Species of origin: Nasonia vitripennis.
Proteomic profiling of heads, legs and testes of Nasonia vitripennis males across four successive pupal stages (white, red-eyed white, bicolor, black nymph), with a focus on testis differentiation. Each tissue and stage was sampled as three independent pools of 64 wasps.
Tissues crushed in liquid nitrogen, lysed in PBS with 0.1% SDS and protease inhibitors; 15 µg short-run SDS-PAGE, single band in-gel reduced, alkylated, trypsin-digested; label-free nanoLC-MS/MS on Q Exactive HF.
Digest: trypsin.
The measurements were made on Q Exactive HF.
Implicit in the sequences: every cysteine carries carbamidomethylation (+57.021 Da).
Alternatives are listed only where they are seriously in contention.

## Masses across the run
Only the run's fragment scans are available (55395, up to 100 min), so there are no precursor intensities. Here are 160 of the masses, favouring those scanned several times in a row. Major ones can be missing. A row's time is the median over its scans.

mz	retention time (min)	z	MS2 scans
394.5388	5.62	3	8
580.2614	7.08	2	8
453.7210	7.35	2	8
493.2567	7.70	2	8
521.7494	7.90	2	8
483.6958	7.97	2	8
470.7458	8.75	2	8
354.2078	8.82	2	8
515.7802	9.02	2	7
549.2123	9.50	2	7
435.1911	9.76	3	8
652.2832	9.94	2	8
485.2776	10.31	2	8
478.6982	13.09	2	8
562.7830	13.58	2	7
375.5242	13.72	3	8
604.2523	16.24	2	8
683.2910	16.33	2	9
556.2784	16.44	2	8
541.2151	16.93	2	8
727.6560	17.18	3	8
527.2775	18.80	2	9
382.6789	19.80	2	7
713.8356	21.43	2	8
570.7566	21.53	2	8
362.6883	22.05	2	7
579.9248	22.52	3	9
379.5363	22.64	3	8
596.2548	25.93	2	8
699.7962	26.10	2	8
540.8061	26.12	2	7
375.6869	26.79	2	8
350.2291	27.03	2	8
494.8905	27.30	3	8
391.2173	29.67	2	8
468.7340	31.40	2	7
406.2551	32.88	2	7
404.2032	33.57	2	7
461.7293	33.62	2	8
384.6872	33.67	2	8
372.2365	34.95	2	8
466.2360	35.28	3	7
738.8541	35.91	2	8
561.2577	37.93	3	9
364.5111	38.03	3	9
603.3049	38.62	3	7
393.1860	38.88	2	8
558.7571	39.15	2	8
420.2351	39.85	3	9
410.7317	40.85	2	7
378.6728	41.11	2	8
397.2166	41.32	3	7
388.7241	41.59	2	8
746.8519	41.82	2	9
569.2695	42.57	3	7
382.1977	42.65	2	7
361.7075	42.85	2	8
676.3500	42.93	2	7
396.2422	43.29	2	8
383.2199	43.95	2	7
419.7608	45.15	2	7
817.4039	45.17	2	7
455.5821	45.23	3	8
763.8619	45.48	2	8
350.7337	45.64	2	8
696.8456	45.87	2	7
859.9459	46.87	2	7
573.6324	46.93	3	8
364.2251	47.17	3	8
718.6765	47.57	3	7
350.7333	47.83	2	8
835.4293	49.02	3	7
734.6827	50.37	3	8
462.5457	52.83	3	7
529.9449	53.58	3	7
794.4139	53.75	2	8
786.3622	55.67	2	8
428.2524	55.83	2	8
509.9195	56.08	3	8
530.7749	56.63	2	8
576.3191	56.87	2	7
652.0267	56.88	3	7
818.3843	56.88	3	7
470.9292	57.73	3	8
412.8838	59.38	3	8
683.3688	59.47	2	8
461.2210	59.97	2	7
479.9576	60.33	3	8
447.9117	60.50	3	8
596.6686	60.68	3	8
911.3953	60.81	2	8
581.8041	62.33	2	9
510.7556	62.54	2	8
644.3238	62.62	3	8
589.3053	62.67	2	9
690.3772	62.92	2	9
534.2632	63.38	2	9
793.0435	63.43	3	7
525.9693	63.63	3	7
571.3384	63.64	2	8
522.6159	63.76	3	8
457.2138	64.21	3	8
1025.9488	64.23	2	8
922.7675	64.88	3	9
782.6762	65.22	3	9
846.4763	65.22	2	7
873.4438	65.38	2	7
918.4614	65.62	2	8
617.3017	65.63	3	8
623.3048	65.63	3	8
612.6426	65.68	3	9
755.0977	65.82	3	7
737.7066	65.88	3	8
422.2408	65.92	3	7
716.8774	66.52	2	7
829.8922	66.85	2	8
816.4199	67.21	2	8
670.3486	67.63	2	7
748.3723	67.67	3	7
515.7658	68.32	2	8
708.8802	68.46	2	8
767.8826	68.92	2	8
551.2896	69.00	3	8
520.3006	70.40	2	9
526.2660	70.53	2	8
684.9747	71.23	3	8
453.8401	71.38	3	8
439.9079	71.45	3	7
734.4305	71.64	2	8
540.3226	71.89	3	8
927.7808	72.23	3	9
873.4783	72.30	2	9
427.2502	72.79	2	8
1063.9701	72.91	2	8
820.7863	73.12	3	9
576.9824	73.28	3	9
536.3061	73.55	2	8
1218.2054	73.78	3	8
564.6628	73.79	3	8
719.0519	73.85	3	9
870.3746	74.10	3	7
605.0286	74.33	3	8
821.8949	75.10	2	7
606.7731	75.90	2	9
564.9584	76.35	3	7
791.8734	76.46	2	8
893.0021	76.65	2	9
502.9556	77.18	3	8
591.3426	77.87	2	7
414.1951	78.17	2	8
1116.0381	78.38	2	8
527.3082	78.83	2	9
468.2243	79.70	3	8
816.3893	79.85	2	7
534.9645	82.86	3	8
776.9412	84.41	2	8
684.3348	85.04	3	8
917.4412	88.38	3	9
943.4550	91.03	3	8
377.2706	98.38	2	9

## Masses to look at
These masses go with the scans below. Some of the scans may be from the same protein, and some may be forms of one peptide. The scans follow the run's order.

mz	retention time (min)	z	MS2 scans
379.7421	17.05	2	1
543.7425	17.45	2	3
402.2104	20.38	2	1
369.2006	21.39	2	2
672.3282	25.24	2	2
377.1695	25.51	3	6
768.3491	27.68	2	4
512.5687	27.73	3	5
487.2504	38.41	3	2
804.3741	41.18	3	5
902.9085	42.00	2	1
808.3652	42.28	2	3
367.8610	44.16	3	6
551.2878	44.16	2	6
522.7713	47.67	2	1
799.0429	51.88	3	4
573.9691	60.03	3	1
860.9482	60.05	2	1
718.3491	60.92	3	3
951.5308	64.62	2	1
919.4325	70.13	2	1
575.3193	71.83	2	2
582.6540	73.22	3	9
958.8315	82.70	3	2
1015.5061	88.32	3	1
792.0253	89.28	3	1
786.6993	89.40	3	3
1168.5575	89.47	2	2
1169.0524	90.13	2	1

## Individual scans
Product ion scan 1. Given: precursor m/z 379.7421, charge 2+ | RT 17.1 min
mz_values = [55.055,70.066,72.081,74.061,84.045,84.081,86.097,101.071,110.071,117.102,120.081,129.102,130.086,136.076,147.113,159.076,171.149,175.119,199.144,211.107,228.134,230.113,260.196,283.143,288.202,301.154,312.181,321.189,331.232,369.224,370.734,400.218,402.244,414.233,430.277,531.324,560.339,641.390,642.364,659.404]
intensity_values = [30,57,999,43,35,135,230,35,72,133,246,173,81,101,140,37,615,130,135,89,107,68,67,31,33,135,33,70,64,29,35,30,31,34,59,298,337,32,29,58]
Leading candidate: VVTQAIK
ID confidence: 99%
Could also be: none found
From: Peptidase M14 domain-containing protein (A0A7M7IR12)
Annotated peaks: 72.081 is immonium V, 74.061 is immonium T, 84.045 is immonium Q-NH3, 84.081 is immonium K-NH3, 86.097 is immonium L/I, 101.071 is immonium Q, 129.102 is y1-H2O+, 130.086 is y1-NH3+, 147.113 is y1+, 171.149 is a2+, 199.144 is b2+, 230.113 is internal-TQ, 260.196 is y2+, 331.232 is y3+, 370.734 is precursor-H2O++, 400.218 is internal-VTQA, 414.233 is internal-TQAI, 560.339 is y5+, 641.390 is y6-H2O+, 659.404 is y6+

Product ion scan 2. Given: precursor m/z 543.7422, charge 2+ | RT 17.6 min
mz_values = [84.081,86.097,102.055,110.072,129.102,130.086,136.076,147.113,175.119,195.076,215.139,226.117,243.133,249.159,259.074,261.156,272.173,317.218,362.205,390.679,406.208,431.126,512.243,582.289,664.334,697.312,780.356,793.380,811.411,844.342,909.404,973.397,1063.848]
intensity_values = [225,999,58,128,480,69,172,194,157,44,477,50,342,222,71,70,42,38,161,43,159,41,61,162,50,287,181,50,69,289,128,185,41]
Leading candidate: IEM(+15.99)DGYTNK
ID confidence: 99%
Could also be: none found
From: Uncharacterized protein (100118565, A0A7M6UW47)
Annotated peaks: 84.081 is immonium K-NH3, 86.097 is immonium L/I, 102.055 is immonium E, 129.102 is y1-H2O+, 130.086 is y1-NH3+, 136.076 is immonium Y, 147.113 is y1+, 215.139 is a2+, 243.133 is b2+, 261.156 is y2+, 362.205 is y3+, 582.289 is y5+, 697.312 is y6+, 780.356 is y7-CH4SO+, 844.342 is y7+, 973.397 is y8+

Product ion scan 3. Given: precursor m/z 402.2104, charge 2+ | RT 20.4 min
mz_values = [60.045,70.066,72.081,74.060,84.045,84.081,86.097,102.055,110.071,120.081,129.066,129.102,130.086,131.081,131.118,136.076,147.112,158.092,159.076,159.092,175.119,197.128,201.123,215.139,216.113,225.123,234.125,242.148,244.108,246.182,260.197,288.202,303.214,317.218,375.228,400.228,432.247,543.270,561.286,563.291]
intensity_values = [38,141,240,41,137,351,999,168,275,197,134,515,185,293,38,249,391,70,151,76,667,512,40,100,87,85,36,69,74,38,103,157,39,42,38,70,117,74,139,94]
Leading candidate: unknown

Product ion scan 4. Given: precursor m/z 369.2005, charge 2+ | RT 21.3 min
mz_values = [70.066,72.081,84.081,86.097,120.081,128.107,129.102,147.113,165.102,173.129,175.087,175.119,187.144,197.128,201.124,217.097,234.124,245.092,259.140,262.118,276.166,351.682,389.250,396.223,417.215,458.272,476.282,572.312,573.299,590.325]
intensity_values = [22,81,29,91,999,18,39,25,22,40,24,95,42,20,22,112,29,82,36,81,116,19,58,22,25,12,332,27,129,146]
Leading candidate: FLGSGTR
ID confidence: 45%
Could also be: none found
From: Peptidase M14 domain-containing protein (A0A7M7IR12), if the peptide is right
Annotated peaks: 86.097 is immonium L/I, 120.081 is immonium F, 175.119 is y1+, 259.140 is y2-NH3+, 276.166 is y2+, 572.312 is y6-H2O+, 573.299 is y6-NH3+, 590.325 is y6+

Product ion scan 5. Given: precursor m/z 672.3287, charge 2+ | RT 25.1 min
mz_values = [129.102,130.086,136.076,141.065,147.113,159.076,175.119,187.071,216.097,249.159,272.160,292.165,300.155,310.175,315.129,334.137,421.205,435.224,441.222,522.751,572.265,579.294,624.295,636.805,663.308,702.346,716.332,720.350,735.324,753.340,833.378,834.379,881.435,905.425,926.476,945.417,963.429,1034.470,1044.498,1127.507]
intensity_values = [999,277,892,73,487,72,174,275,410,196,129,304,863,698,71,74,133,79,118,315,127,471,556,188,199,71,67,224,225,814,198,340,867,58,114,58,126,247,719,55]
Leading candidate: ADLYKEGQEYK
ID confidence: 99%
Could also be: none found
From: Uncharacterized protein (100118565, A0A7M6UW47)
Annotated peaks: 129.102 is y1-H2O+, 130.086 is y1-NH3+, 136.076 is immonium Y, 147.113 is y1+, 159.076 is a2+, 187.071 is b2+, 272.160 is a3+, 292.165 is y2-H2O+, 300.155 is b3+, 310.175 is y2+, 315.129 is internal-EGQ, 421.205 is y3-H2O+, 441.222 is y7++, 522.751 is y8++, 579.294 is y9++, 624.295 is y5+, 636.805 is y10++, 702.346 is b6-H2O+, 720.350 is b6+, 735.324 is y6-H2O+, 753.340 is y6+, 881.435 is y7+, 905.425 is b8+, 1034.470 is b9+, 1044.498 is y8+

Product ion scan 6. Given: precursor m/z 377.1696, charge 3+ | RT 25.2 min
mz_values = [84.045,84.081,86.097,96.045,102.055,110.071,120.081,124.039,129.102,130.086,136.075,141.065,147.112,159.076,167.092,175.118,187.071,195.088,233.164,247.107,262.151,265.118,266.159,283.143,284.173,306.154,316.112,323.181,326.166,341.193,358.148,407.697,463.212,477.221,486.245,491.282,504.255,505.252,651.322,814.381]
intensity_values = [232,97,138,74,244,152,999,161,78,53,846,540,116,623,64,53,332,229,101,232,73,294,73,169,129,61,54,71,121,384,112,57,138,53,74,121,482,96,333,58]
Leading candidate: GEEYFYGHK
ID confidence: 99%
Could also be: none found
From: Uncharacterized protein (100118565, A0A7M6UW47)
Annotated peaks: 84.045 is immonium E-H2O, 84.081 is immonium K-NH3, 102.055 is immonium E, 110.071 is immonium H, 120.081 is immonium F, 129.102 is y1-H2O+, 130.086 is y1-NH3+, 136.075 is immonium Y, 147.112 is y1+, 159.076 is a2+, 167.092 is internal-GH-CO, 187.071 is b2+, 195.088 is internal-GH, 266.159 is y2-H2O+, 284.173 is y2+, 316.112 is b3+, 323.181 is y3-H2O+, 326.166 is y5++, 341.193 is y3+, 358.148 is internal-YGH, 407.697 is y6++, 463.212 is y7-H2O++, 486.245 is y4-H2O+, 504.255 is y4+, 651.322 is y5+, 814.381 is y6+

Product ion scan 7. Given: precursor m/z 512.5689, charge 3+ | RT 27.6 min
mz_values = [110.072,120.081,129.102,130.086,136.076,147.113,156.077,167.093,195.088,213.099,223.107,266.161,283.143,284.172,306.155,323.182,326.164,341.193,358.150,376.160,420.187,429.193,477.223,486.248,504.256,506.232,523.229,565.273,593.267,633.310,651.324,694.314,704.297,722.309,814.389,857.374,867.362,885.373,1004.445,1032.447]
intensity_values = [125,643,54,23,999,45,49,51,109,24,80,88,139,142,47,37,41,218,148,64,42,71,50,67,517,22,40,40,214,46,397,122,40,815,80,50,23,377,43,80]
Against scan 6, the neutral mass is about 406.20 Da heavier. The peaks in common include scan 6's y1+, y2+, y3+, y4+, y5+, y5++ and y6+. Moved by the same mass: that scan's b2+ to 593.267 (b5+ here), b3+ to 722.309 (b6+ here).
Leading candidate: SYRGEEYFYGHK
ID confidence: 99%
Could also be: none found
From: Uncharacterized protein (100118565, A0A7M6UW47)
Annotated peaks: 110.072 is immonium H, 120.081 is immonium F, 129.102 is y1-H2O+, 130.086 is y1-NH3+, 136.076 is immonium Y, 147.113 is y1+, 167.093 is internal-GH-CO, 195.088 is internal-GH, 223.107 is a2+, 266.161 is y2-H2O+, 284.172 is y2+, 323.182 is y3-H2O+, 326.164 is y5++, 341.193 is y3+, 358.150 is internal-YGH, 486.248 is y4-H2O+, 504.256 is y4+, 506.232 is internal-YRGE, 565.273 is a5+, 593.267 is b5+, 651.324 is y5+, 694.314 is a6+, 704.297 is b6-H2O+, 722.309 is b6+, 814.389 is y6+, 857.374 is a7+, 867.362 is b7-H2O+, 885.373 is b7+, 1004.445 is a8+, 1032.447 is b8+

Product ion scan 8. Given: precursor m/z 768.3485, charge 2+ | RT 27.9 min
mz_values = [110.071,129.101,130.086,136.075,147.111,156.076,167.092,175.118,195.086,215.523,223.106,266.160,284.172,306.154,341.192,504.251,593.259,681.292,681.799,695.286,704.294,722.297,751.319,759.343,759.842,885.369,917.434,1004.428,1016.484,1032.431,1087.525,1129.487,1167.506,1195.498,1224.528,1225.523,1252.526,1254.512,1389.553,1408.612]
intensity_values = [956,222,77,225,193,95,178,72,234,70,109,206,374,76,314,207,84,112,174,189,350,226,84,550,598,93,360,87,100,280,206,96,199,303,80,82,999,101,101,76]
Same neutral mass as scan 7, at another charge and at about the same time. Recurring here: scan 7's b5+, b6+, b7+, b8+, y1+, y2+, y3+ and y4+.
Leading candidate: SYRGEEYFYGHK
ID confidence: 99%
Could also be: none found
From: Uncharacterized protein (100118565, A0A7M6UW47)
Annotated peaks: 110.071 is immonium H, 129.101 is y1-H2O+, 130.086 is y1-NH3+, 136.075 is immonium Y, 147.111 is y1+, 167.092 is internal-GH-CO, 195.086 is internal-GH, 223.106 is a2+, 266.160 is y2-H2O+, 284.172 is y2+, 341.192 is y3+, 504.251 is y4+, 593.259 is b5+, 695.286 is b11++, 704.294 is b6-H2O+, 722.297 is b6+, 759.343 is precursor-H2O++, 759.842 is precursor-NH3++, 885.369 is b7+, 1032.431 is b8+, 1129.487 is y9+, 1167.506 is a9+, 1195.498 is b9+, 1224.528 is a10+, 1225.523 is a10+ M+1, 1252.526 is b10+, 1389.553 is b11+

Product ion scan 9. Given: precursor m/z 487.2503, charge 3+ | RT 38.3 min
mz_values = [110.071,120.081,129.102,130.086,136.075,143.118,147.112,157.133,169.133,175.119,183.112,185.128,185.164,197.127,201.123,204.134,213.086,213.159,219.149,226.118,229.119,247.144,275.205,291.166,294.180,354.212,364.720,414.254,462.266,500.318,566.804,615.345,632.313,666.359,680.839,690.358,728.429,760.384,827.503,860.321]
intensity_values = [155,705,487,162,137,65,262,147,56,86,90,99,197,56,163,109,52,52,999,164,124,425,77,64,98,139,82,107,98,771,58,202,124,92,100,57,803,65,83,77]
Leading candidate: VPPDYKDLDNVGK
ID confidence: 90%
Could also be: none found
From: Peptidase M14 domain-containing protein (A0A7M7IR12)
Annotated peaks: 129.102 is y1-H2O+, 130.086 is y1-NH3+, 136.075 is immonium Y, 147.112 is y1+, 169.133 is a2+, 197.127 is b2+, 204.134 is y2+, 294.180 is b3+, 632.313 is y11++, 680.839 is y12++, 760.384 is y7+

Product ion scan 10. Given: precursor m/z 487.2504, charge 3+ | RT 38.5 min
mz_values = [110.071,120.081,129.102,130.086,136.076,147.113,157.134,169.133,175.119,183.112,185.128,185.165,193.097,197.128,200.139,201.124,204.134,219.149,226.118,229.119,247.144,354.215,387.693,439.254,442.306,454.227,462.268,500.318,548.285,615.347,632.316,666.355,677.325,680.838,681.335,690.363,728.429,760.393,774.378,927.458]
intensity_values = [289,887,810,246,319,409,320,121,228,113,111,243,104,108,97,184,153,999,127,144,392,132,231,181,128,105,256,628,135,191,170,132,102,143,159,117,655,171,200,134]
The same precursor as scan 9 and at about the same time. Recurring here: scan 9's b2+, y1+, y2+, y7+, y11++ and y12++.
Leading candidate: VPPDYKDLDNVGK
ID confidence: 90%
Could also be: none found
From: Peptidase M14 domain-containing protein (A0A7M7IR12)
Annotated peaks: 129.102 is y1-H2O+, 130.086 is y1-NH3+, 136.076 is immonium Y, 147.113 is y1+, 169.133 is a2+, 197.128 is b2+, 204.134 is y2+, 454.227 is y12+++, 632.316 is y11++, 680.838 is y12++, 681.335 is y12++ M+1, 760.393 is y7+

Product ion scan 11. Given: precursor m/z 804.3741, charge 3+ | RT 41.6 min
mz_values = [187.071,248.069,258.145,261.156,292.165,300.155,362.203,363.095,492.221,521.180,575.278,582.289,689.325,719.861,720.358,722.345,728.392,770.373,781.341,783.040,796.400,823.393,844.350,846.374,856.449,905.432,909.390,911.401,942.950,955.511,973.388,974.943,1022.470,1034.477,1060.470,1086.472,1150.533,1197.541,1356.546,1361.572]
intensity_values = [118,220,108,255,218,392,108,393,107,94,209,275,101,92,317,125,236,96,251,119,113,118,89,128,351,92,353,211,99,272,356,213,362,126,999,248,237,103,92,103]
Relative to scan 2, the neutral mass is about 1324.63 Da heavier. The peaks in common include scan 2's y2+, y3+, y5+, y7+ and y8+.
Leading candidate: ADLYKEGQEYKIEM(+15.99)DGYTNK
ID confidence: 99%
Could also be: none found
From: Uncharacterized protein (100118565, A0A7M6UW47)
Annotated peaks: 187.071 is b2+, 261.156 is y2+, 300.155 is b3+, 362.203 is y3+, 582.289 is y5+, 689.325 is y11++, 719.861 is b12++, 720.358 is b6+, 783.040 is precursor-CH4SO+++, 844.350 is y7+, 846.374 is y14++, 905.432 is b8+, 909.390 is y8-CH4SO+, 942.950 is y16-CH4SO++, 973.388 is y8+, 974.943 is y16++, 1034.477 is b9+, 1086.472 is y9+, 1197.541 is b10+

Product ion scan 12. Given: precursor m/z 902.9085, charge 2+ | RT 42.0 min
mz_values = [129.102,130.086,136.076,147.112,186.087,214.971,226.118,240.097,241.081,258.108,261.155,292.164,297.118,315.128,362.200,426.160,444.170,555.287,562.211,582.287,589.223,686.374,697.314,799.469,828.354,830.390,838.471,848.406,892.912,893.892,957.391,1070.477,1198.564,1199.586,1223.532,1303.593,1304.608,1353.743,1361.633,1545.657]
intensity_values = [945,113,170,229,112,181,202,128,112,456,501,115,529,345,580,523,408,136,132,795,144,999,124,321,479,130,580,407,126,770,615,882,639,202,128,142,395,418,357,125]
Relative to scan 11, the neutral mass is about 606.30 Da lighter. The peaks in common include that scan's y2+, y3+ and y5+.
Leading candidate: EGQEYKIEMDGYTNK
ID confidence: 95%
Could also be: EQGEYKIEMDGYTNK - 5%
From: Uncharacterized protein (100118565, A0A7M6UW47)
Annotated peaks for the leading candidate: 129.102 is y1-H2O+, 130.086 is y1-NH3+, 136.076 is immonium Y, 147.112 is y1+, 186.087 is internal-GQ, 240.097 is internal-QE-H2O, 258.108 is internal-QE, 261.155 is y2+, 292.164 is internal-YK, 297.118 is b3-H2O+, 315.128 is b3+, 362.200 is y3+, 426.160 is b4-H2O+, 444.170 is b4+, 582.287 is y5+, 589.223 is b5-H2O+, 697.314 is y6+, 828.354 is y7+, 830.390 is b7-H2O+, 848.406 is b7+, 893.892 is precursor-H2O++, 957.391 is y8+, 1070.477 is y9+, 1198.564 is y10+, 1223.532 is b10+, 1361.633 is y11+

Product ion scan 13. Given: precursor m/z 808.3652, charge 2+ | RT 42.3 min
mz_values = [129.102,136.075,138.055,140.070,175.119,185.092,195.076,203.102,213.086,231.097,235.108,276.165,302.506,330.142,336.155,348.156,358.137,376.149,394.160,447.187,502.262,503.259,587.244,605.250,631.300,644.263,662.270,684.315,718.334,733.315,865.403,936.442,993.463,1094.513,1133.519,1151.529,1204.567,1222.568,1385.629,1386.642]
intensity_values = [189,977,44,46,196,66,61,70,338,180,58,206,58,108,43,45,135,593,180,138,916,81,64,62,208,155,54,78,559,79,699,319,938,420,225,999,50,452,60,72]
Leading candidate: ETYAGTGAFSEPETR
ID confidence: 99%
Could also be: none found
From: Peptidase M14 domain-containing protein (A0A7M7IR12)
Annotated peaks: 136.075 is immonium Y, 175.119 is y1+, 203.102 is a2+, 213.086 is b2-H2O+, 231.097 is b2+, 235.108 is internal-YA, 276.165 is y2+, 336.155 is internal-TYA, 376.149 is b3-H2O+, 394.160 is b3+, 447.187 is b4-H2O+, 502.262 is y4+, 605.250 is b6-H2O+, 631.300 is y5+, 684.315 is y13-H2O++, 718.334 is y6+, 733.315 is b8-H2O+, 865.403 is y7+, 936.442 is y8+, 993.463 is y9+, 1094.513 is y10+, 1133.519 is y11-H2O+, 1151.529 is y11+, 1204.567 is y12-H2O+, 1222.568 is y12+, 1385.629 is y13+, 1386.642 is y13+ M+1

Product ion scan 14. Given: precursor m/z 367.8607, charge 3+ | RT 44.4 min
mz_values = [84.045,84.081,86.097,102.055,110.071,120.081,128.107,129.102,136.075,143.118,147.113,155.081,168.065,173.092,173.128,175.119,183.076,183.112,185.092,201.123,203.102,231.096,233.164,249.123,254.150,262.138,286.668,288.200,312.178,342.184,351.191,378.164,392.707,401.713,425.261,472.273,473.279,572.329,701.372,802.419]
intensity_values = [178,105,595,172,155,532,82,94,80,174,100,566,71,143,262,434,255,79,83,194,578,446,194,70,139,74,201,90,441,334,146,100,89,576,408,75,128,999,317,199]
Leading candidate: EAVTEFLHR
ID confidence: 99%
Could also be: none found
From: Uncharacterized protein (100118565, A0A7M6UW47)
Annotated peaks: 84.045 is immonium E-H2O, 86.097 is immonium L/I, 102.055 is a1+, 110.071 is immonium H, 120.081 is immonium F, 173.092 is a2+, 173.128 is internal-VT-CO, 175.119 is y1+, 183.076 is b2-H2O+, 183.112 is internal-VT-H2O, 201.123 is internal-VT, 203.102 is internal-TE-CO, 231.096 is internal-TE, 286.668 is y4++, 312.178 is y2+, 342.184 is y5-H2O++, 351.191 is y5++, 378.164 is internal-TEF, 392.707 is y6-H2O++, 401.713 is y6++, 425.261 is y3+, 572.329 is y4+, 701.372 is y5+, 802.419 is y6+

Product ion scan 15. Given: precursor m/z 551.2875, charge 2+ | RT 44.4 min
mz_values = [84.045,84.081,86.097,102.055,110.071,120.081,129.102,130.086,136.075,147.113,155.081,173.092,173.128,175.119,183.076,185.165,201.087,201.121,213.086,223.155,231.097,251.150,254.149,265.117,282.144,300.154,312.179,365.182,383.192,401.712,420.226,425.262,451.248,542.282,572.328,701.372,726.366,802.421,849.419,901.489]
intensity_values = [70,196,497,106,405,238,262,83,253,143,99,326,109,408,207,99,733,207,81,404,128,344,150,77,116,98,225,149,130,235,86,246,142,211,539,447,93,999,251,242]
The same neutral mass as scan 14, at another charge and at about the same time. Shared peaks include scan 14's y1+, y2+, y3+, y4+, y5+, y6+ and y6++.
Leading candidate: EAVTEFLHR
ID confidence: 99%
Could also be: none found
From: Uncharacterized protein (100118565, A0A7M6UW47)
Annotated peaks: 84.045 is immonium E-H2O, 86.097 is immonium L/I, 102.055 is a1+, 110.071 is immonium H, 120.081 is immonium F, 173.092 is a2+, 173.128 is internal-VT-CO, 175.119 is y1+, 183.076 is b2-H2O+, 201.087 is b2+, 201.121 is internal-VT, 213.086 is internal-TE-H2O, 223.155 is internal-LH-CO, 231.097 is internal-TE, 251.150 is internal-LH, 282.144 is b3-H2O+, 300.154 is b3+, 312.179 is y2+, 383.192 is b4-H2O+, 401.712 is y6++, 425.262 is y3+, 451.248 is y7++, 542.282 is precursor-H2O++, 572.328 is y4+, 701.372 is y5+, 802.421 is y6+, 901.489 is y7+

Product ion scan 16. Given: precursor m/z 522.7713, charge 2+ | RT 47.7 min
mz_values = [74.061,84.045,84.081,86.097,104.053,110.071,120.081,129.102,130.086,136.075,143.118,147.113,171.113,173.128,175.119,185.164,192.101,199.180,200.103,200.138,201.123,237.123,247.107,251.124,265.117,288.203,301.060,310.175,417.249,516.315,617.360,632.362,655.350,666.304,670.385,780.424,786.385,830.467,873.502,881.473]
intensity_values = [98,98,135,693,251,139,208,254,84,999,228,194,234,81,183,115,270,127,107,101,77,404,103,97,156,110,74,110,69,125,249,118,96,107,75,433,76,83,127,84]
Leading candidate: YTYTVELR
ID confidence: 99%
Could also be: none found
From: Peptidase M14 domain-containing protein (A0A7M7IR12)
Annotated peaks: 74.061 is immonium T, 84.045 is immonium E-H2O, 86.097 is immonium L/I, 136.075 is immonium Y, 173.128 is internal-TV-CO, 175.119 is y1+, 201.123 is internal-TV, 237.123 is a2+, 247.107 is b2-H2O+, 265.117 is b2+, 288.203 is y2+, 417.249 is y3+, 516.315 is y4+, 617.360 is y5+, 780.424 is y6+, 881.473 is y7+

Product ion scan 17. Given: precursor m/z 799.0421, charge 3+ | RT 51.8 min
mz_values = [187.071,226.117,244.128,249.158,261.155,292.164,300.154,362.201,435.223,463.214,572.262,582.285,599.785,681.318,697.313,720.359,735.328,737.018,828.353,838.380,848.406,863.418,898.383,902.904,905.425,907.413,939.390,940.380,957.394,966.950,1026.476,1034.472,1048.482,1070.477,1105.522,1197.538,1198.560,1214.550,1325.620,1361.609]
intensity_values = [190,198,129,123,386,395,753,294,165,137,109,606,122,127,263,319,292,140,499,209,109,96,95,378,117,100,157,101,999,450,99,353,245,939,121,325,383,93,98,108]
Relative to scan 11, the neutral mass is about 16.00 Da lighter. Shared peaks include scan 11's b3+, b6+, b8+, b9+, b10+, y2+, y3+ and y5+. Shifted by that mass, divided by the ion's charge: that scan's y7+ to 828.353, y8+ to 957.394, y9+ to 1070.477, y11++ to 681.318, y14++ to 838.380.
Leading candidate: ADLYKEGQEYKIEMDGYTNK
ID confidence: 99%
Could also be: none found
From: Uncharacterized protein (100118565, A0A7M6UW47)
Annotated peaks: 187.071 is b2+, 244.128 is y2-NH3+, 261.155 is y2+, 292.164 is internal-YK, 300.154 is b3+, 362.201 is y3+, 435.223 is a4+, 463.214 is b4+, 582.285 is y5+, 599.785 is y10++, 681.318 is y11++, 697.313 is y6+, 720.359 is b6+, 737.018 is y18+++, 828.353 is y7+, 838.380 is y14++, 902.904 is y15++, 905.425 is b8+, 907.413 is b15++, 939.390 is y8-H2O+, 957.394 is y8+, 966.950 is y16++, 1034.472 is b9+, 1048.482 is y17++, 1070.477 is y9+, 1197.538 is b10+, 1198.560 is y10+, 1325.620 is b11+

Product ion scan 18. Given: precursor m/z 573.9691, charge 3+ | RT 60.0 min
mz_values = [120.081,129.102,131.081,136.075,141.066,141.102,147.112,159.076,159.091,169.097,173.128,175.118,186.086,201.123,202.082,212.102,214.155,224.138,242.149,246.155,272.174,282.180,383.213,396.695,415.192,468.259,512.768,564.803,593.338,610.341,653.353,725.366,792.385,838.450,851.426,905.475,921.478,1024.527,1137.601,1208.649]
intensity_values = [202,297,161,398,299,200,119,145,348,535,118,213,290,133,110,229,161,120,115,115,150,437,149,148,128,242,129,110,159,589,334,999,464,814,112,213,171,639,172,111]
Leading candidate: GTANAPALWIDGGIHAR
ID confidence: 99%
Could also be: none found
From: Peptidase M14 domain-containing protein (A0A7M7IR12)
Annotated peaks: 131.081 is a2+, 141.066 is b2-H2O+, 141.102 is internal-AP-CO, 159.076 is b2+, 159.091 is immonium W, 169.097 is internal-AP, 175.118 is y1+, 186.086 is internal-AN, 212.102 is b3-H2O+, 246.155 is y2+, 282.180 is internal-PAL, 383.213 is y3+, 415.192 is b5+, 468.259 is internal-PALW, 512.768 is y9++, 610.341 is y6+, 653.353 is y12++, 725.366 is y7+, 838.450 is y8+, 1024.527 is y9+, 1208.649 is y11+

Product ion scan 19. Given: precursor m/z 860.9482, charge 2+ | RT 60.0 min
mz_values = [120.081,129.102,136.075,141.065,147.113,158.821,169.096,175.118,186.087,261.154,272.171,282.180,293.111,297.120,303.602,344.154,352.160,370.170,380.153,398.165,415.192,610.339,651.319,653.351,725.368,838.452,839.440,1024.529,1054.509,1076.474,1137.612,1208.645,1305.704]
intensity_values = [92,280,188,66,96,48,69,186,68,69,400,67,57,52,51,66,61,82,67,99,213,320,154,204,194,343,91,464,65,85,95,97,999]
Leading candidate: GTANAPALWIDGGIHAR selected as M+1
ID confidence: 99%
Could also be: none found
From: Peptidase M14 domain-containing protein (A0A7M7IR12)
Annotated peaks: 141.065 is b2-H2O+, 169.096 is internal-AP, 175.118 is y1+, 186.087 is internal-AN, 282.180 is internal-PAL, 344.154 is b4+, 398.165 is b5-NH3+, 415.192 is b5+, 610.339 is y6+, 653.351 is y12++, 725.368 is y7+, 838.452 is y8+, 1024.529 is y9+, 1137.612 is y10+, 1208.645 is y11+, 1305.704 is y12+

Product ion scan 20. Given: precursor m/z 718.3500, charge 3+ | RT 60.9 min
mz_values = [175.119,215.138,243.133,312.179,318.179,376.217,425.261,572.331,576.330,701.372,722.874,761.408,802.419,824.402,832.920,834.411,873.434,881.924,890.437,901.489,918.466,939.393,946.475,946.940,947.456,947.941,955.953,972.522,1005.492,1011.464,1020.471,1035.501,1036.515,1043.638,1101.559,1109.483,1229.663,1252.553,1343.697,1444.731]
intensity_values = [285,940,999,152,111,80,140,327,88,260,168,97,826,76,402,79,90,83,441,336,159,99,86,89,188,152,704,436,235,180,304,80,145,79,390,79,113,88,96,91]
Against scan 15, the neutral mass is about 1051.47 Da heavier. The peaks in common include scan 15's y1+, y2+, y3+, y4+, y5+, y6+ and y7+. Moved by the same mass: scan 15's b2+ to 1252.553 (b11+ here).
Leading candidate: IEMDGYTNKEAVTEFLHR
ID confidence: 99%
Could also be: none found
From: Uncharacterized protein (100118565, A0A7M6UW47)
Annotated peaks: 175.119 is y1+, 215.138 is a2+, 243.133 is b2+, 312.179 is y2+, 425.261 is y3+, 572.331 is y4+, 701.372 is y5+, 722.874 is y12++, 802.419 is y6+, 824.402 is y14-NH3++, 832.920 is y14++, 881.924 is y15-NH3++, 890.437 is y15++, 901.489 is y7+, 946.940 is y16-H2O++, 947.456 is y16-NH3++, 955.953 is y16++, 972.522 is y8+, 1011.464 is y17-H2O++, 1020.471 is y17++, 1101.559 is y9+, 1229.663 is y10+, 1252.553 is b11+, 1343.697 is y11+, 1444.731 is y12+

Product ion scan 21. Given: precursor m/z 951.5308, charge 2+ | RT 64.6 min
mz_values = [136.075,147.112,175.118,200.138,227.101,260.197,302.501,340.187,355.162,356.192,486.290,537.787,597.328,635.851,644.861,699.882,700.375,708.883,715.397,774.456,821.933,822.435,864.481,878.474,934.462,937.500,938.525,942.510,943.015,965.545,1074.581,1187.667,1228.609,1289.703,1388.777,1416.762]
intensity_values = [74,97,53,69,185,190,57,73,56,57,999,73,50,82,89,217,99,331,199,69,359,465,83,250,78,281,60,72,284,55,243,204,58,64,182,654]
Leading candidate: RVYEILYHLTQPEIK
ID confidence: 99%
Could also be: none found
From: Uncharacterized protein (100118565, A0A7M6UW47)
Annotated peaks: 136.075 is immonium Y, 147.112 is y1+, 227.101 is internal-PE, 260.197 is y2+, 340.187 is internal-PEI, 355.162 is internal-QPE, 486.290 is y4+, 537.787 is b8++, 597.328 is y5-NH3+, 635.851 is b10-H2O++, 644.861 is b10++, 699.882 is b11-H2O++, 700.375 is b11-NH3++, 708.883 is b11++, 715.397 is y6+, 774.456 is b6+, 821.933 is b13++, 822.435 is b13++ M+1, 864.481 is y14-H2O++, 878.474 is b14++, 937.500 is b7+, 942.510 is precursor-H2O++, 943.015 is precursor-NH3++, 965.545 is y8+, 1074.581 is b8+, 1187.667 is b9+, 1416.762 is b11+

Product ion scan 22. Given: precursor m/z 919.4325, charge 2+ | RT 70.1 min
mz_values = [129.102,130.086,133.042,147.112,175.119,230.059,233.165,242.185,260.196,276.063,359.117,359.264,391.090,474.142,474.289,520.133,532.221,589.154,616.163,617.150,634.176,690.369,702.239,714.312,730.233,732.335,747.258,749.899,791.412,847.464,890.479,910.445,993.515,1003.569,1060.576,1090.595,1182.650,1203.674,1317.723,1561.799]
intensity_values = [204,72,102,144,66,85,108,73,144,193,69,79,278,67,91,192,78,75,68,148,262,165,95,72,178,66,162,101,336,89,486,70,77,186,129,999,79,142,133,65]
Leading candidate: not identified

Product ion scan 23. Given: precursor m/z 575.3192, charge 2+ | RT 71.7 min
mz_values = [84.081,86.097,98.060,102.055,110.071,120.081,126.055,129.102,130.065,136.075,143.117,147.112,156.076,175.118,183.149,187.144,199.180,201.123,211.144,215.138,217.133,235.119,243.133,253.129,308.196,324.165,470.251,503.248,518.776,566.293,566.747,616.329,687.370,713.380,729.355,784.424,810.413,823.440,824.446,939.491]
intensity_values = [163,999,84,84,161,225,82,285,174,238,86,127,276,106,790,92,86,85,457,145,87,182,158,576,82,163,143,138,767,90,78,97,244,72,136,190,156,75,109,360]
Leading candidate: LPPLYEIAPH
ID confidence: 99%
Could also be: none found
From: Uncharacterized protein (100118565, A0A7M6UW47)
Annotated peaks: 86.097 is immonium L/I, 102.055 is immonium E, 110.071 is immonium H, 136.075 is immonium Y, 156.076 is y1+, 183.149 is a2+, 211.144 is b2+, 215.138 is internal-EI-CO, 235.119 is y2-H2O+, 243.133 is internal-EI, 253.129 is y2+, 308.196 is b3+, 324.165 is y3+, 470.251 is y8++, 503.248 is internal-PLYE, 518.776 is y9++, 566.293 is y5+, 616.329 is internal-PLYEI, 687.370 is internal-PLYEIA, 713.380 is b6+, 729.355 is y6+, 939.491 is y8+

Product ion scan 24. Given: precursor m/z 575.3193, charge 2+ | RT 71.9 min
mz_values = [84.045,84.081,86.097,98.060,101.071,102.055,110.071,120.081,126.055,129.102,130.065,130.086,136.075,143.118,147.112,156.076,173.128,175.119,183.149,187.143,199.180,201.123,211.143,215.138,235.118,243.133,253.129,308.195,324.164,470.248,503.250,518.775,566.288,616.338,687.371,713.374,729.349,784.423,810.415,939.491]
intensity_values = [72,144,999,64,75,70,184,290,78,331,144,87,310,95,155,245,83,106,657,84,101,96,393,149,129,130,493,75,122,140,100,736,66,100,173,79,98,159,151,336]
Same precursor as scan 23 and at about the same time. The peaks in common include that scan's y1+, y2+, y3+, y5+, y6+, y8+, y8++ and y9++.
Leading candidate: LPPLYEIAPH
ID confidence: 99%
Could also be: none found
From: Uncharacterized protein (100118565, A0A7M6UW47)
Annotated peaks: 84.045 is immonium E-H2O, 86.097 is immonium L/I, 102.055 is immonium E, 110.071 is immonium H, 136.075 is immonium Y, 156.076 is y1+, 183.149 is a2+, 211.143 is b2+, 215.138 is internal-EI-CO, 235.118 is y2-H2O+, 243.133 is internal-EI, 253.129 is y2+, 308.195 is b3+, 324.164 is y3+, 470.248 is y8++, 503.250 is internal-PLYE, 518.775 is y9++, 566.288 is y5+, 687.371 is internal-PLYEIA, 729.349 is y6+, 939.491 is y8+

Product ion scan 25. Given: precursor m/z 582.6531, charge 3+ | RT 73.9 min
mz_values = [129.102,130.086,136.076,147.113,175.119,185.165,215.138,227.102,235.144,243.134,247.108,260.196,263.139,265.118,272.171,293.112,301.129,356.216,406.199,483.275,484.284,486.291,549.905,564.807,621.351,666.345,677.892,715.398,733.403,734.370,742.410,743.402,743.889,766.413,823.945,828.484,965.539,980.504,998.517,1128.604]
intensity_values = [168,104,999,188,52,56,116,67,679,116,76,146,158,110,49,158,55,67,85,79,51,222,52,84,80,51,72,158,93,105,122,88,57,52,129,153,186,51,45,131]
Compared with scan 21, the neutral mass is about 156.11 Da lighter. Recurring here: scan 21's y1+, y2+, y4+, y6+ and y8+. Shifted by that mass, divided by the ion's charge: that scan's b13++ to 743.889 (b12++ here).
Leading candidate: VYEILYHLTQPEIK
ID confidence: 99%
Could also be: none found
From: Uncharacterized protein (100118565, A0A7M6UW47)
Annotated peaks: 129.102 is y1-H2O+, 130.086 is y1-NH3+, 136.076 is immonium Y, 147.113 is y1+, 215.138 is internal-LT, 227.102 is internal-PE, 235.144 is a2+, 243.134 is internal-EI, 260.196 is y2+, 263.139 is b2+, 265.118 is internal-YE-CO, 293.112 is internal-YE, 301.129 is internal-YH, 356.216 is internal-EIL, 406.199 is internal-YEI, 483.275 is y8++, 486.291 is y4+, 564.807 is y9++, 621.351 is y10++, 677.892 is y11++, 715.398 is y6+, 733.403 is y12-H2O++, 742.410 is y12++, 743.889 is b12++, 823.945 is y13++, 828.484 is y7+, 965.539 is y8+, 1128.604 is y9+

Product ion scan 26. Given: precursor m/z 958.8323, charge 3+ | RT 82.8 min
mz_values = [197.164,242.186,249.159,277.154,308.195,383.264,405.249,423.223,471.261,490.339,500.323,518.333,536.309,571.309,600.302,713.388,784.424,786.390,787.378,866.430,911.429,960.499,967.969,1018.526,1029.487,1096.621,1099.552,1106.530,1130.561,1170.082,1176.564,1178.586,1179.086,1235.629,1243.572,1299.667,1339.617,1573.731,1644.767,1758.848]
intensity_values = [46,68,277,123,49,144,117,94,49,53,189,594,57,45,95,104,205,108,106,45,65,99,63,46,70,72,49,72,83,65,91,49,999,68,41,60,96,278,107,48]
Leading candidate: YIKLPPLYEIAPHYFYNSELFEK
ID confidence: 99%
Could also be: none found
From: Uncharacterized protein (100118565, A0A7M6UW47)
Annotated peaks: 242.186 is internal-IK, 249.159 is a2+, 277.154 is b2+, 308.195 is b5++, 405.249 is b3+, 423.223 is y3+, 471.261 is internal-PPLY, 490.339 is a4+, 500.323 is b4-H2O+, 518.333 is b4+, 536.309 is y4+, 600.302 is internal-PPLYE, 713.388 is internal-PPLYEI, 787.378 is y12++, 866.430 is y7+, 1029.487 is y8+, 1130.561 is y18++, 1170.082 is b19++, 1176.564 is y9+, 1179.086 is y19++, 1235.629 is y20++, 1299.667 is y21++, 1339.617 is y10+, 1573.731 is y12+, 1644.767 is y13+

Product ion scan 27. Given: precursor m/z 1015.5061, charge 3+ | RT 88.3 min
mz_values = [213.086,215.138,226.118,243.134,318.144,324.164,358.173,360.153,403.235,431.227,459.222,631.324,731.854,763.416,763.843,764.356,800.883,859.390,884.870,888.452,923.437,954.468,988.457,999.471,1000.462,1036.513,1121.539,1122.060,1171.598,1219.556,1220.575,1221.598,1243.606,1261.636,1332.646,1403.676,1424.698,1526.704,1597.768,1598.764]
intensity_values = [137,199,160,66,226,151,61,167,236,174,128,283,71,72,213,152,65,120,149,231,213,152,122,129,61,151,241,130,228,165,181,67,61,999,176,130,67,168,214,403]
Leading candidate: LEDIHGYLDYLANTYPQLCSVMTIGR selected as M+2
ID confidence: 85%
Could also be: none found
From: Peptidase M14 domain-containing protein (A0A7M7IR12)
Annotated peaks: 215.138 is a2+, 243.134 is b2+, 318.144 is internal-SVM, 324.164 is b6-H2O++, 631.324 is y11++, 763.416 is y7+, 800.883 is b14-H2O++, 923.437 is y8+, 1036.513 is y9+, 1219.556 is b10+, 1243.606 is y11-H2O+, 1261.636 is y11+, 1332.646 is b11+, 1403.676 is b12+, 1424.698 is y12+

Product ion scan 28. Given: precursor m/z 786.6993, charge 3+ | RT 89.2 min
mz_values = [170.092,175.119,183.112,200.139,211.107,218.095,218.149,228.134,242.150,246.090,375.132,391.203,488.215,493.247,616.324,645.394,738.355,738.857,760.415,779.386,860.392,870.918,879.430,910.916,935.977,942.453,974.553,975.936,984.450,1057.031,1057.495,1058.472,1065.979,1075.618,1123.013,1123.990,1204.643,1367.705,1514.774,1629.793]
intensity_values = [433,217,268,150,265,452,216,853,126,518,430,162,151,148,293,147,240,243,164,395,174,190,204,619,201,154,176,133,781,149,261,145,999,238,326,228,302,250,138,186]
Leading candidate: LNYFTEDIGLNNYYFFFR and a sodium ion in place of a proton (+21.982 Da), position not fixed by the fragments
ID confidence: 90%
Could also be: none found
From: Uncharacterized protein (100118565, A0A7M6UW47)
Annotated peaks: 175.119 is y1+, 200.139 is a2+, 211.107 is b2-NH3+, 228.134 is b2+, 616.324 is y4+, 779.386 is y5+, 860.392 is y13++, 910.916 is y14++, 942.453 is y6+, 975.936 is y15-NH3++, 984.450 is y15++, 1065.979 is y16++, 1123.013 is y17++

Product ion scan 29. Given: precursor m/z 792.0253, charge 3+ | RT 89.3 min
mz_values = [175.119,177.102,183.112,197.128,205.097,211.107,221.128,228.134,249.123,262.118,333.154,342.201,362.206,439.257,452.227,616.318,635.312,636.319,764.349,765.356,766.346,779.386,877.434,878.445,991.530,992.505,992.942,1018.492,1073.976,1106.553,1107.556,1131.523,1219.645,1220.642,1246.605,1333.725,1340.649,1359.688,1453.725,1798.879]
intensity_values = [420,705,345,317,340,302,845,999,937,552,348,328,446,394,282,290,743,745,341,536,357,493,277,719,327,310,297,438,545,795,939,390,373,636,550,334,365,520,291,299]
Leading candidate: LNYFTEDIGLNNYYFFFR + a potassium ion in place of a proton (+37.956 Da) (site open)
ID confidence: 40%
Could also be: none found
From: Uncharacterized protein (100118565, A0A7M6UW47), if the peptide is right
Annotated peaks: 175.119 is y1+, 211.107 is b2-NH3+, 228.134 is b2+, 452.227 is y3-NH3+, 616.318 is y4+, 779.386 is y5+, 1073.976 is y16++, 1340.649 is y10+, 1453.725 is y11+

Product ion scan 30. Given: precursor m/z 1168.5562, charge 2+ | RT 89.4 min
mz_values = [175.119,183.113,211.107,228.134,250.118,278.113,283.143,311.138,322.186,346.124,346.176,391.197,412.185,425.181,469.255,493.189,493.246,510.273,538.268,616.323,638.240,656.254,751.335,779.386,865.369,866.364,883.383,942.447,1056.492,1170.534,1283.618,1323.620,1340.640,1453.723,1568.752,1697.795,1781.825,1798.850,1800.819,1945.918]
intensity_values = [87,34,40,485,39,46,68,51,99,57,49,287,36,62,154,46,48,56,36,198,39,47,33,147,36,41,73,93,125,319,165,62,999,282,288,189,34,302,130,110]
Compared with scan 28, the neutral mass is about 21.98 Da lighter. Shared peaks include that scan's b2+, y1+, y4+, y5+ and y6+.
Leading candidate: LNYFTEDIGLNNYYFFFR
ID confidence: 99%
Could also be: none found
From: Uncharacterized protein (100118565, A0A7M6UW47)
Annotated peaks: 175.119 is y1+, 211.107 is b2-NH3+, 228.134 is b2+, 250.118 is internal-NY-CO, 278.113 is internal-NY, 283.143 is internal-YF-CO, 311.138 is internal-YF, 322.186 is y2+, 346.124 is internal-TED, 391.197 is b3+, 412.185 is internal-YFT, 425.181 is internal-NYF, 469.255 is y3+, 493.189 is internal-FTED, 510.273 is a4+, 538.268 is b4+, 616.323 is y4+, 751.335 is b6-NH3+, 779.386 is y5+, 865.369 is b7-H2O+, 883.383 is b7+, 942.447 is y6+, 1056.492 is y7+, 1170.534 is y8+, 1283.618 is y9+, 1323.620 is y10-NH3+, 1340.640 is y10+, 1453.723 is y11+, 1568.752 is y12+, 1697.795 is y13+, 1781.825 is y14-NH3+, 1798.850 is y14+, 1945.918 is y15+

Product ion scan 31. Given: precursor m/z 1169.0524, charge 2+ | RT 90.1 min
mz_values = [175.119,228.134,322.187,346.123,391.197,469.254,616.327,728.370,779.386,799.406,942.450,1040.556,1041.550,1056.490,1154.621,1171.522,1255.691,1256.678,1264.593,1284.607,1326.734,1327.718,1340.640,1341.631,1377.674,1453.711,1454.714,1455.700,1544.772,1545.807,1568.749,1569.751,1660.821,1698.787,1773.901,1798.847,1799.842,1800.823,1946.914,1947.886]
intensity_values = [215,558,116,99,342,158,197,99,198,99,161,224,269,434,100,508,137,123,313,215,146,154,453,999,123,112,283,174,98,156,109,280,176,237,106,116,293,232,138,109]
Relative to scan 30, this peptide measures about 0.99 Da heavier. Shared peaks include scan 30's b3+, y1+, y2+, y3+, y4+, y5+, y6+ and y7+. Moved by the same mass: that scan's y8+ to 1171.522, y9+ to 1284.607, y10+ to 1341.631, y11+ to 1454.714, y12+ to 1569.751.
Leading candidate: LNYFTEDIGLN(+0.98)NYYFFFR
ID confidence: 95%
Could also be: none found
From: Uncharacterized protein (100118565, A0A7M6UW47)
Annotated peaks: 175.119 is y1+, 228.134 is b2+, 322.187 is y2+, 346.123 is internal-TED, 391.197 is b3+, 469.254 is y3+, 616.327 is y4+, 779.386 is y5+, 942.450 is y6+, 1056.490 is y7+, 1171.522 is y8+, 1264.593 is b11-NH3+, 1284.607 is y9+, 1341.631 is y10+, 1454.714 is y11+, 1569.751 is y12+, 1698.787 is y13+, 1799.842 is y14+, 1946.914 is y15+

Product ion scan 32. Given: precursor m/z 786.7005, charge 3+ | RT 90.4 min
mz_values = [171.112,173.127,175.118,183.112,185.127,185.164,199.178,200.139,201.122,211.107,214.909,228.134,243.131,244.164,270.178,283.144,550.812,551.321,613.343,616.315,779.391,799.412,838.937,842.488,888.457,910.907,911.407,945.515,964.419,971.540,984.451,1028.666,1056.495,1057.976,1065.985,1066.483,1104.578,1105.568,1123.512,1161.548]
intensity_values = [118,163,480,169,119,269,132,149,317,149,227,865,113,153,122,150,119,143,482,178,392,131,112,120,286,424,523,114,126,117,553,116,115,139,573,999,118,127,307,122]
Leading candidate: LNYFTEDIGLNNYYFFFR with a sodium ion in place of a proton (+21.982 Da); the site is not settled
ID confidence: 40%
Could also be: none found
From: Uncharacterized protein (100118565, A0A7M6UW47), if the peptide is right
Annotated peaks: 175.118 is y1+, 200.139 is a2+, 211.107 is b2-NH3+, 228.134 is b2+, 616.315 is y4+, 779.391 is y5+, 910.907 is y14++, 911.407 is y14++ M+1, 984.451 is y15++, 1056.495 is y7+, 1065.985 is y16++, 1066.483 is y16++ M+1

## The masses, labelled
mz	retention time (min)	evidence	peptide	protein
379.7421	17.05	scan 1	VVTQAIK	Peptidase M14 domain-containing protein (A0A7M7IR12)
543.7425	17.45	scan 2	IEM(+15.99)DGYTNK	Uncharacterized protein (A0A7M6UW47)
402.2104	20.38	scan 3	unknown	-
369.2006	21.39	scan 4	FLGSGTR (only a guess)	Peptidase M14 domain-containing protein (A0A7M7IR12), if the peptide is right
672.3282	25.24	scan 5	ADLYKEGQEYK	Uncharacterized protein (A0A7M6UW47)
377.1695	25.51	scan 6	GEEYFYGHK	Uncharacterized protein (A0A7M6UW47)
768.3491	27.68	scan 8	SYRGEEYFYGHK	Uncharacterized protein (A0A7M6UW47)
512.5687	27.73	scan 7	SYRGEEYFYGHK	Uncharacterized protein (A0A7M6UW47)
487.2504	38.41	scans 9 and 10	VPPDYKDLDNVGK	Peptidase M14 domain-containing protein (A0A7M7IR12)
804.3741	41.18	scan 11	ADLYKEGQEYKIEM(+15.99)DGYTNK	Uncharacterized protein (A0A7M6UW47)
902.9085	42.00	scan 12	EGQEYKIEMDGYTNK	Uncharacterized protein (A0A7M6UW47)
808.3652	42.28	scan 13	ETYAGTGAFSEPETR	Peptidase M14 domain-containing protein (A0A7M7IR12)
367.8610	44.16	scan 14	EAVTEFLHR	Uncharacterized protein (A0A7M6UW47)
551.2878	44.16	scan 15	EAVTEFLHR	Uncharacterized protein (A0A7M6UW47)
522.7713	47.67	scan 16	YTYTVELR	Peptidase M14 domain-containing protein (A0A7M7IR12)
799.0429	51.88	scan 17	ADLYKEGQEYKIEMDGYTNK	Uncharacterized protein (A0A7M6UW47)
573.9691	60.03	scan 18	GTANAPALWIDGGIHAR	Peptidase M14 domain-containing protein (A0A7M7IR12)
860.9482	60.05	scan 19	GTANAPALWIDGGIHAR selected as M+1	Peptidase M14 domain-containing protein (A0A7M7IR12)
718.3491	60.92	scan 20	IEMDGYTNKEAVTEFLHR	Uncharacterized protein (A0A7M6UW47)
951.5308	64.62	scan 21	RVYEILYHLTQPEIK	Uncharacterized protein (A0A7M6UW47)
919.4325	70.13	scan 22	unknown	-
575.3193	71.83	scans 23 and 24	LPPLYEIAPH	Uncharacterized protein (A0A7M6UW47)
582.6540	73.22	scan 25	VYEILYHLTQPEIK	Uncharacterized protein (A0A7M6UW47)
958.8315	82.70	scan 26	YIKLPPLYEIAPHYFYNSELFEK	Uncharacterized protein (A0A7M6UW47)
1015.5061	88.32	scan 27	LEDIHGYLDYLANTYPQLCSVMTIGR selected as M+2	Peptidase M14 domain-containing protein (A0A7M7IR12)
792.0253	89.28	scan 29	LNYFTEDIGLNNYYFFFR with a potassium ion in place of a proton (+37.956 Da) (unlocalised) (only a guess)	Uncharacterized protein (A0A7M6UW47), if the peptide is right
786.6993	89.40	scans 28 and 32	LNYFTEDIGLNNYYFFFR with a sodium ion in place of a proton (+21.982 Da) (unlocalised)	Uncharacterized protein (A0A7M6UW47)
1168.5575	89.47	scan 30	LNYFTEDIGLNNYYFFFR	Uncharacterized protein (A0A7M6UW47)
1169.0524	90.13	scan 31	LNYFTEDIGLN(+0.98)NYYFFFR	Uncharacterized protein (A0A7M6UW47)

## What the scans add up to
- Scans 1, 9, 10, 13, 16, 18, 19 and 27: 6 peptides of Peptidase M14 domain-containing protein (A0A7M7IR12). These scans cover residues 338-363, 378-394, 479-493, 529-541, 585-592 and 619-625 of its 627 residues. Scan 4 may belong here too.
- Scans 2, 5, 6, 7, 8, 11, 12, 14, 15, 17, 20, 21, 23, 24, 25, 26, 28, 30 and 31: 13 peptides of Uncharacterized protein (100118565, A0A7M6UW47). These scans cover residues 41-84, 155-177, 219-236 and 253-264 of its 683 residues. Scans 29 and 32 may belong here too.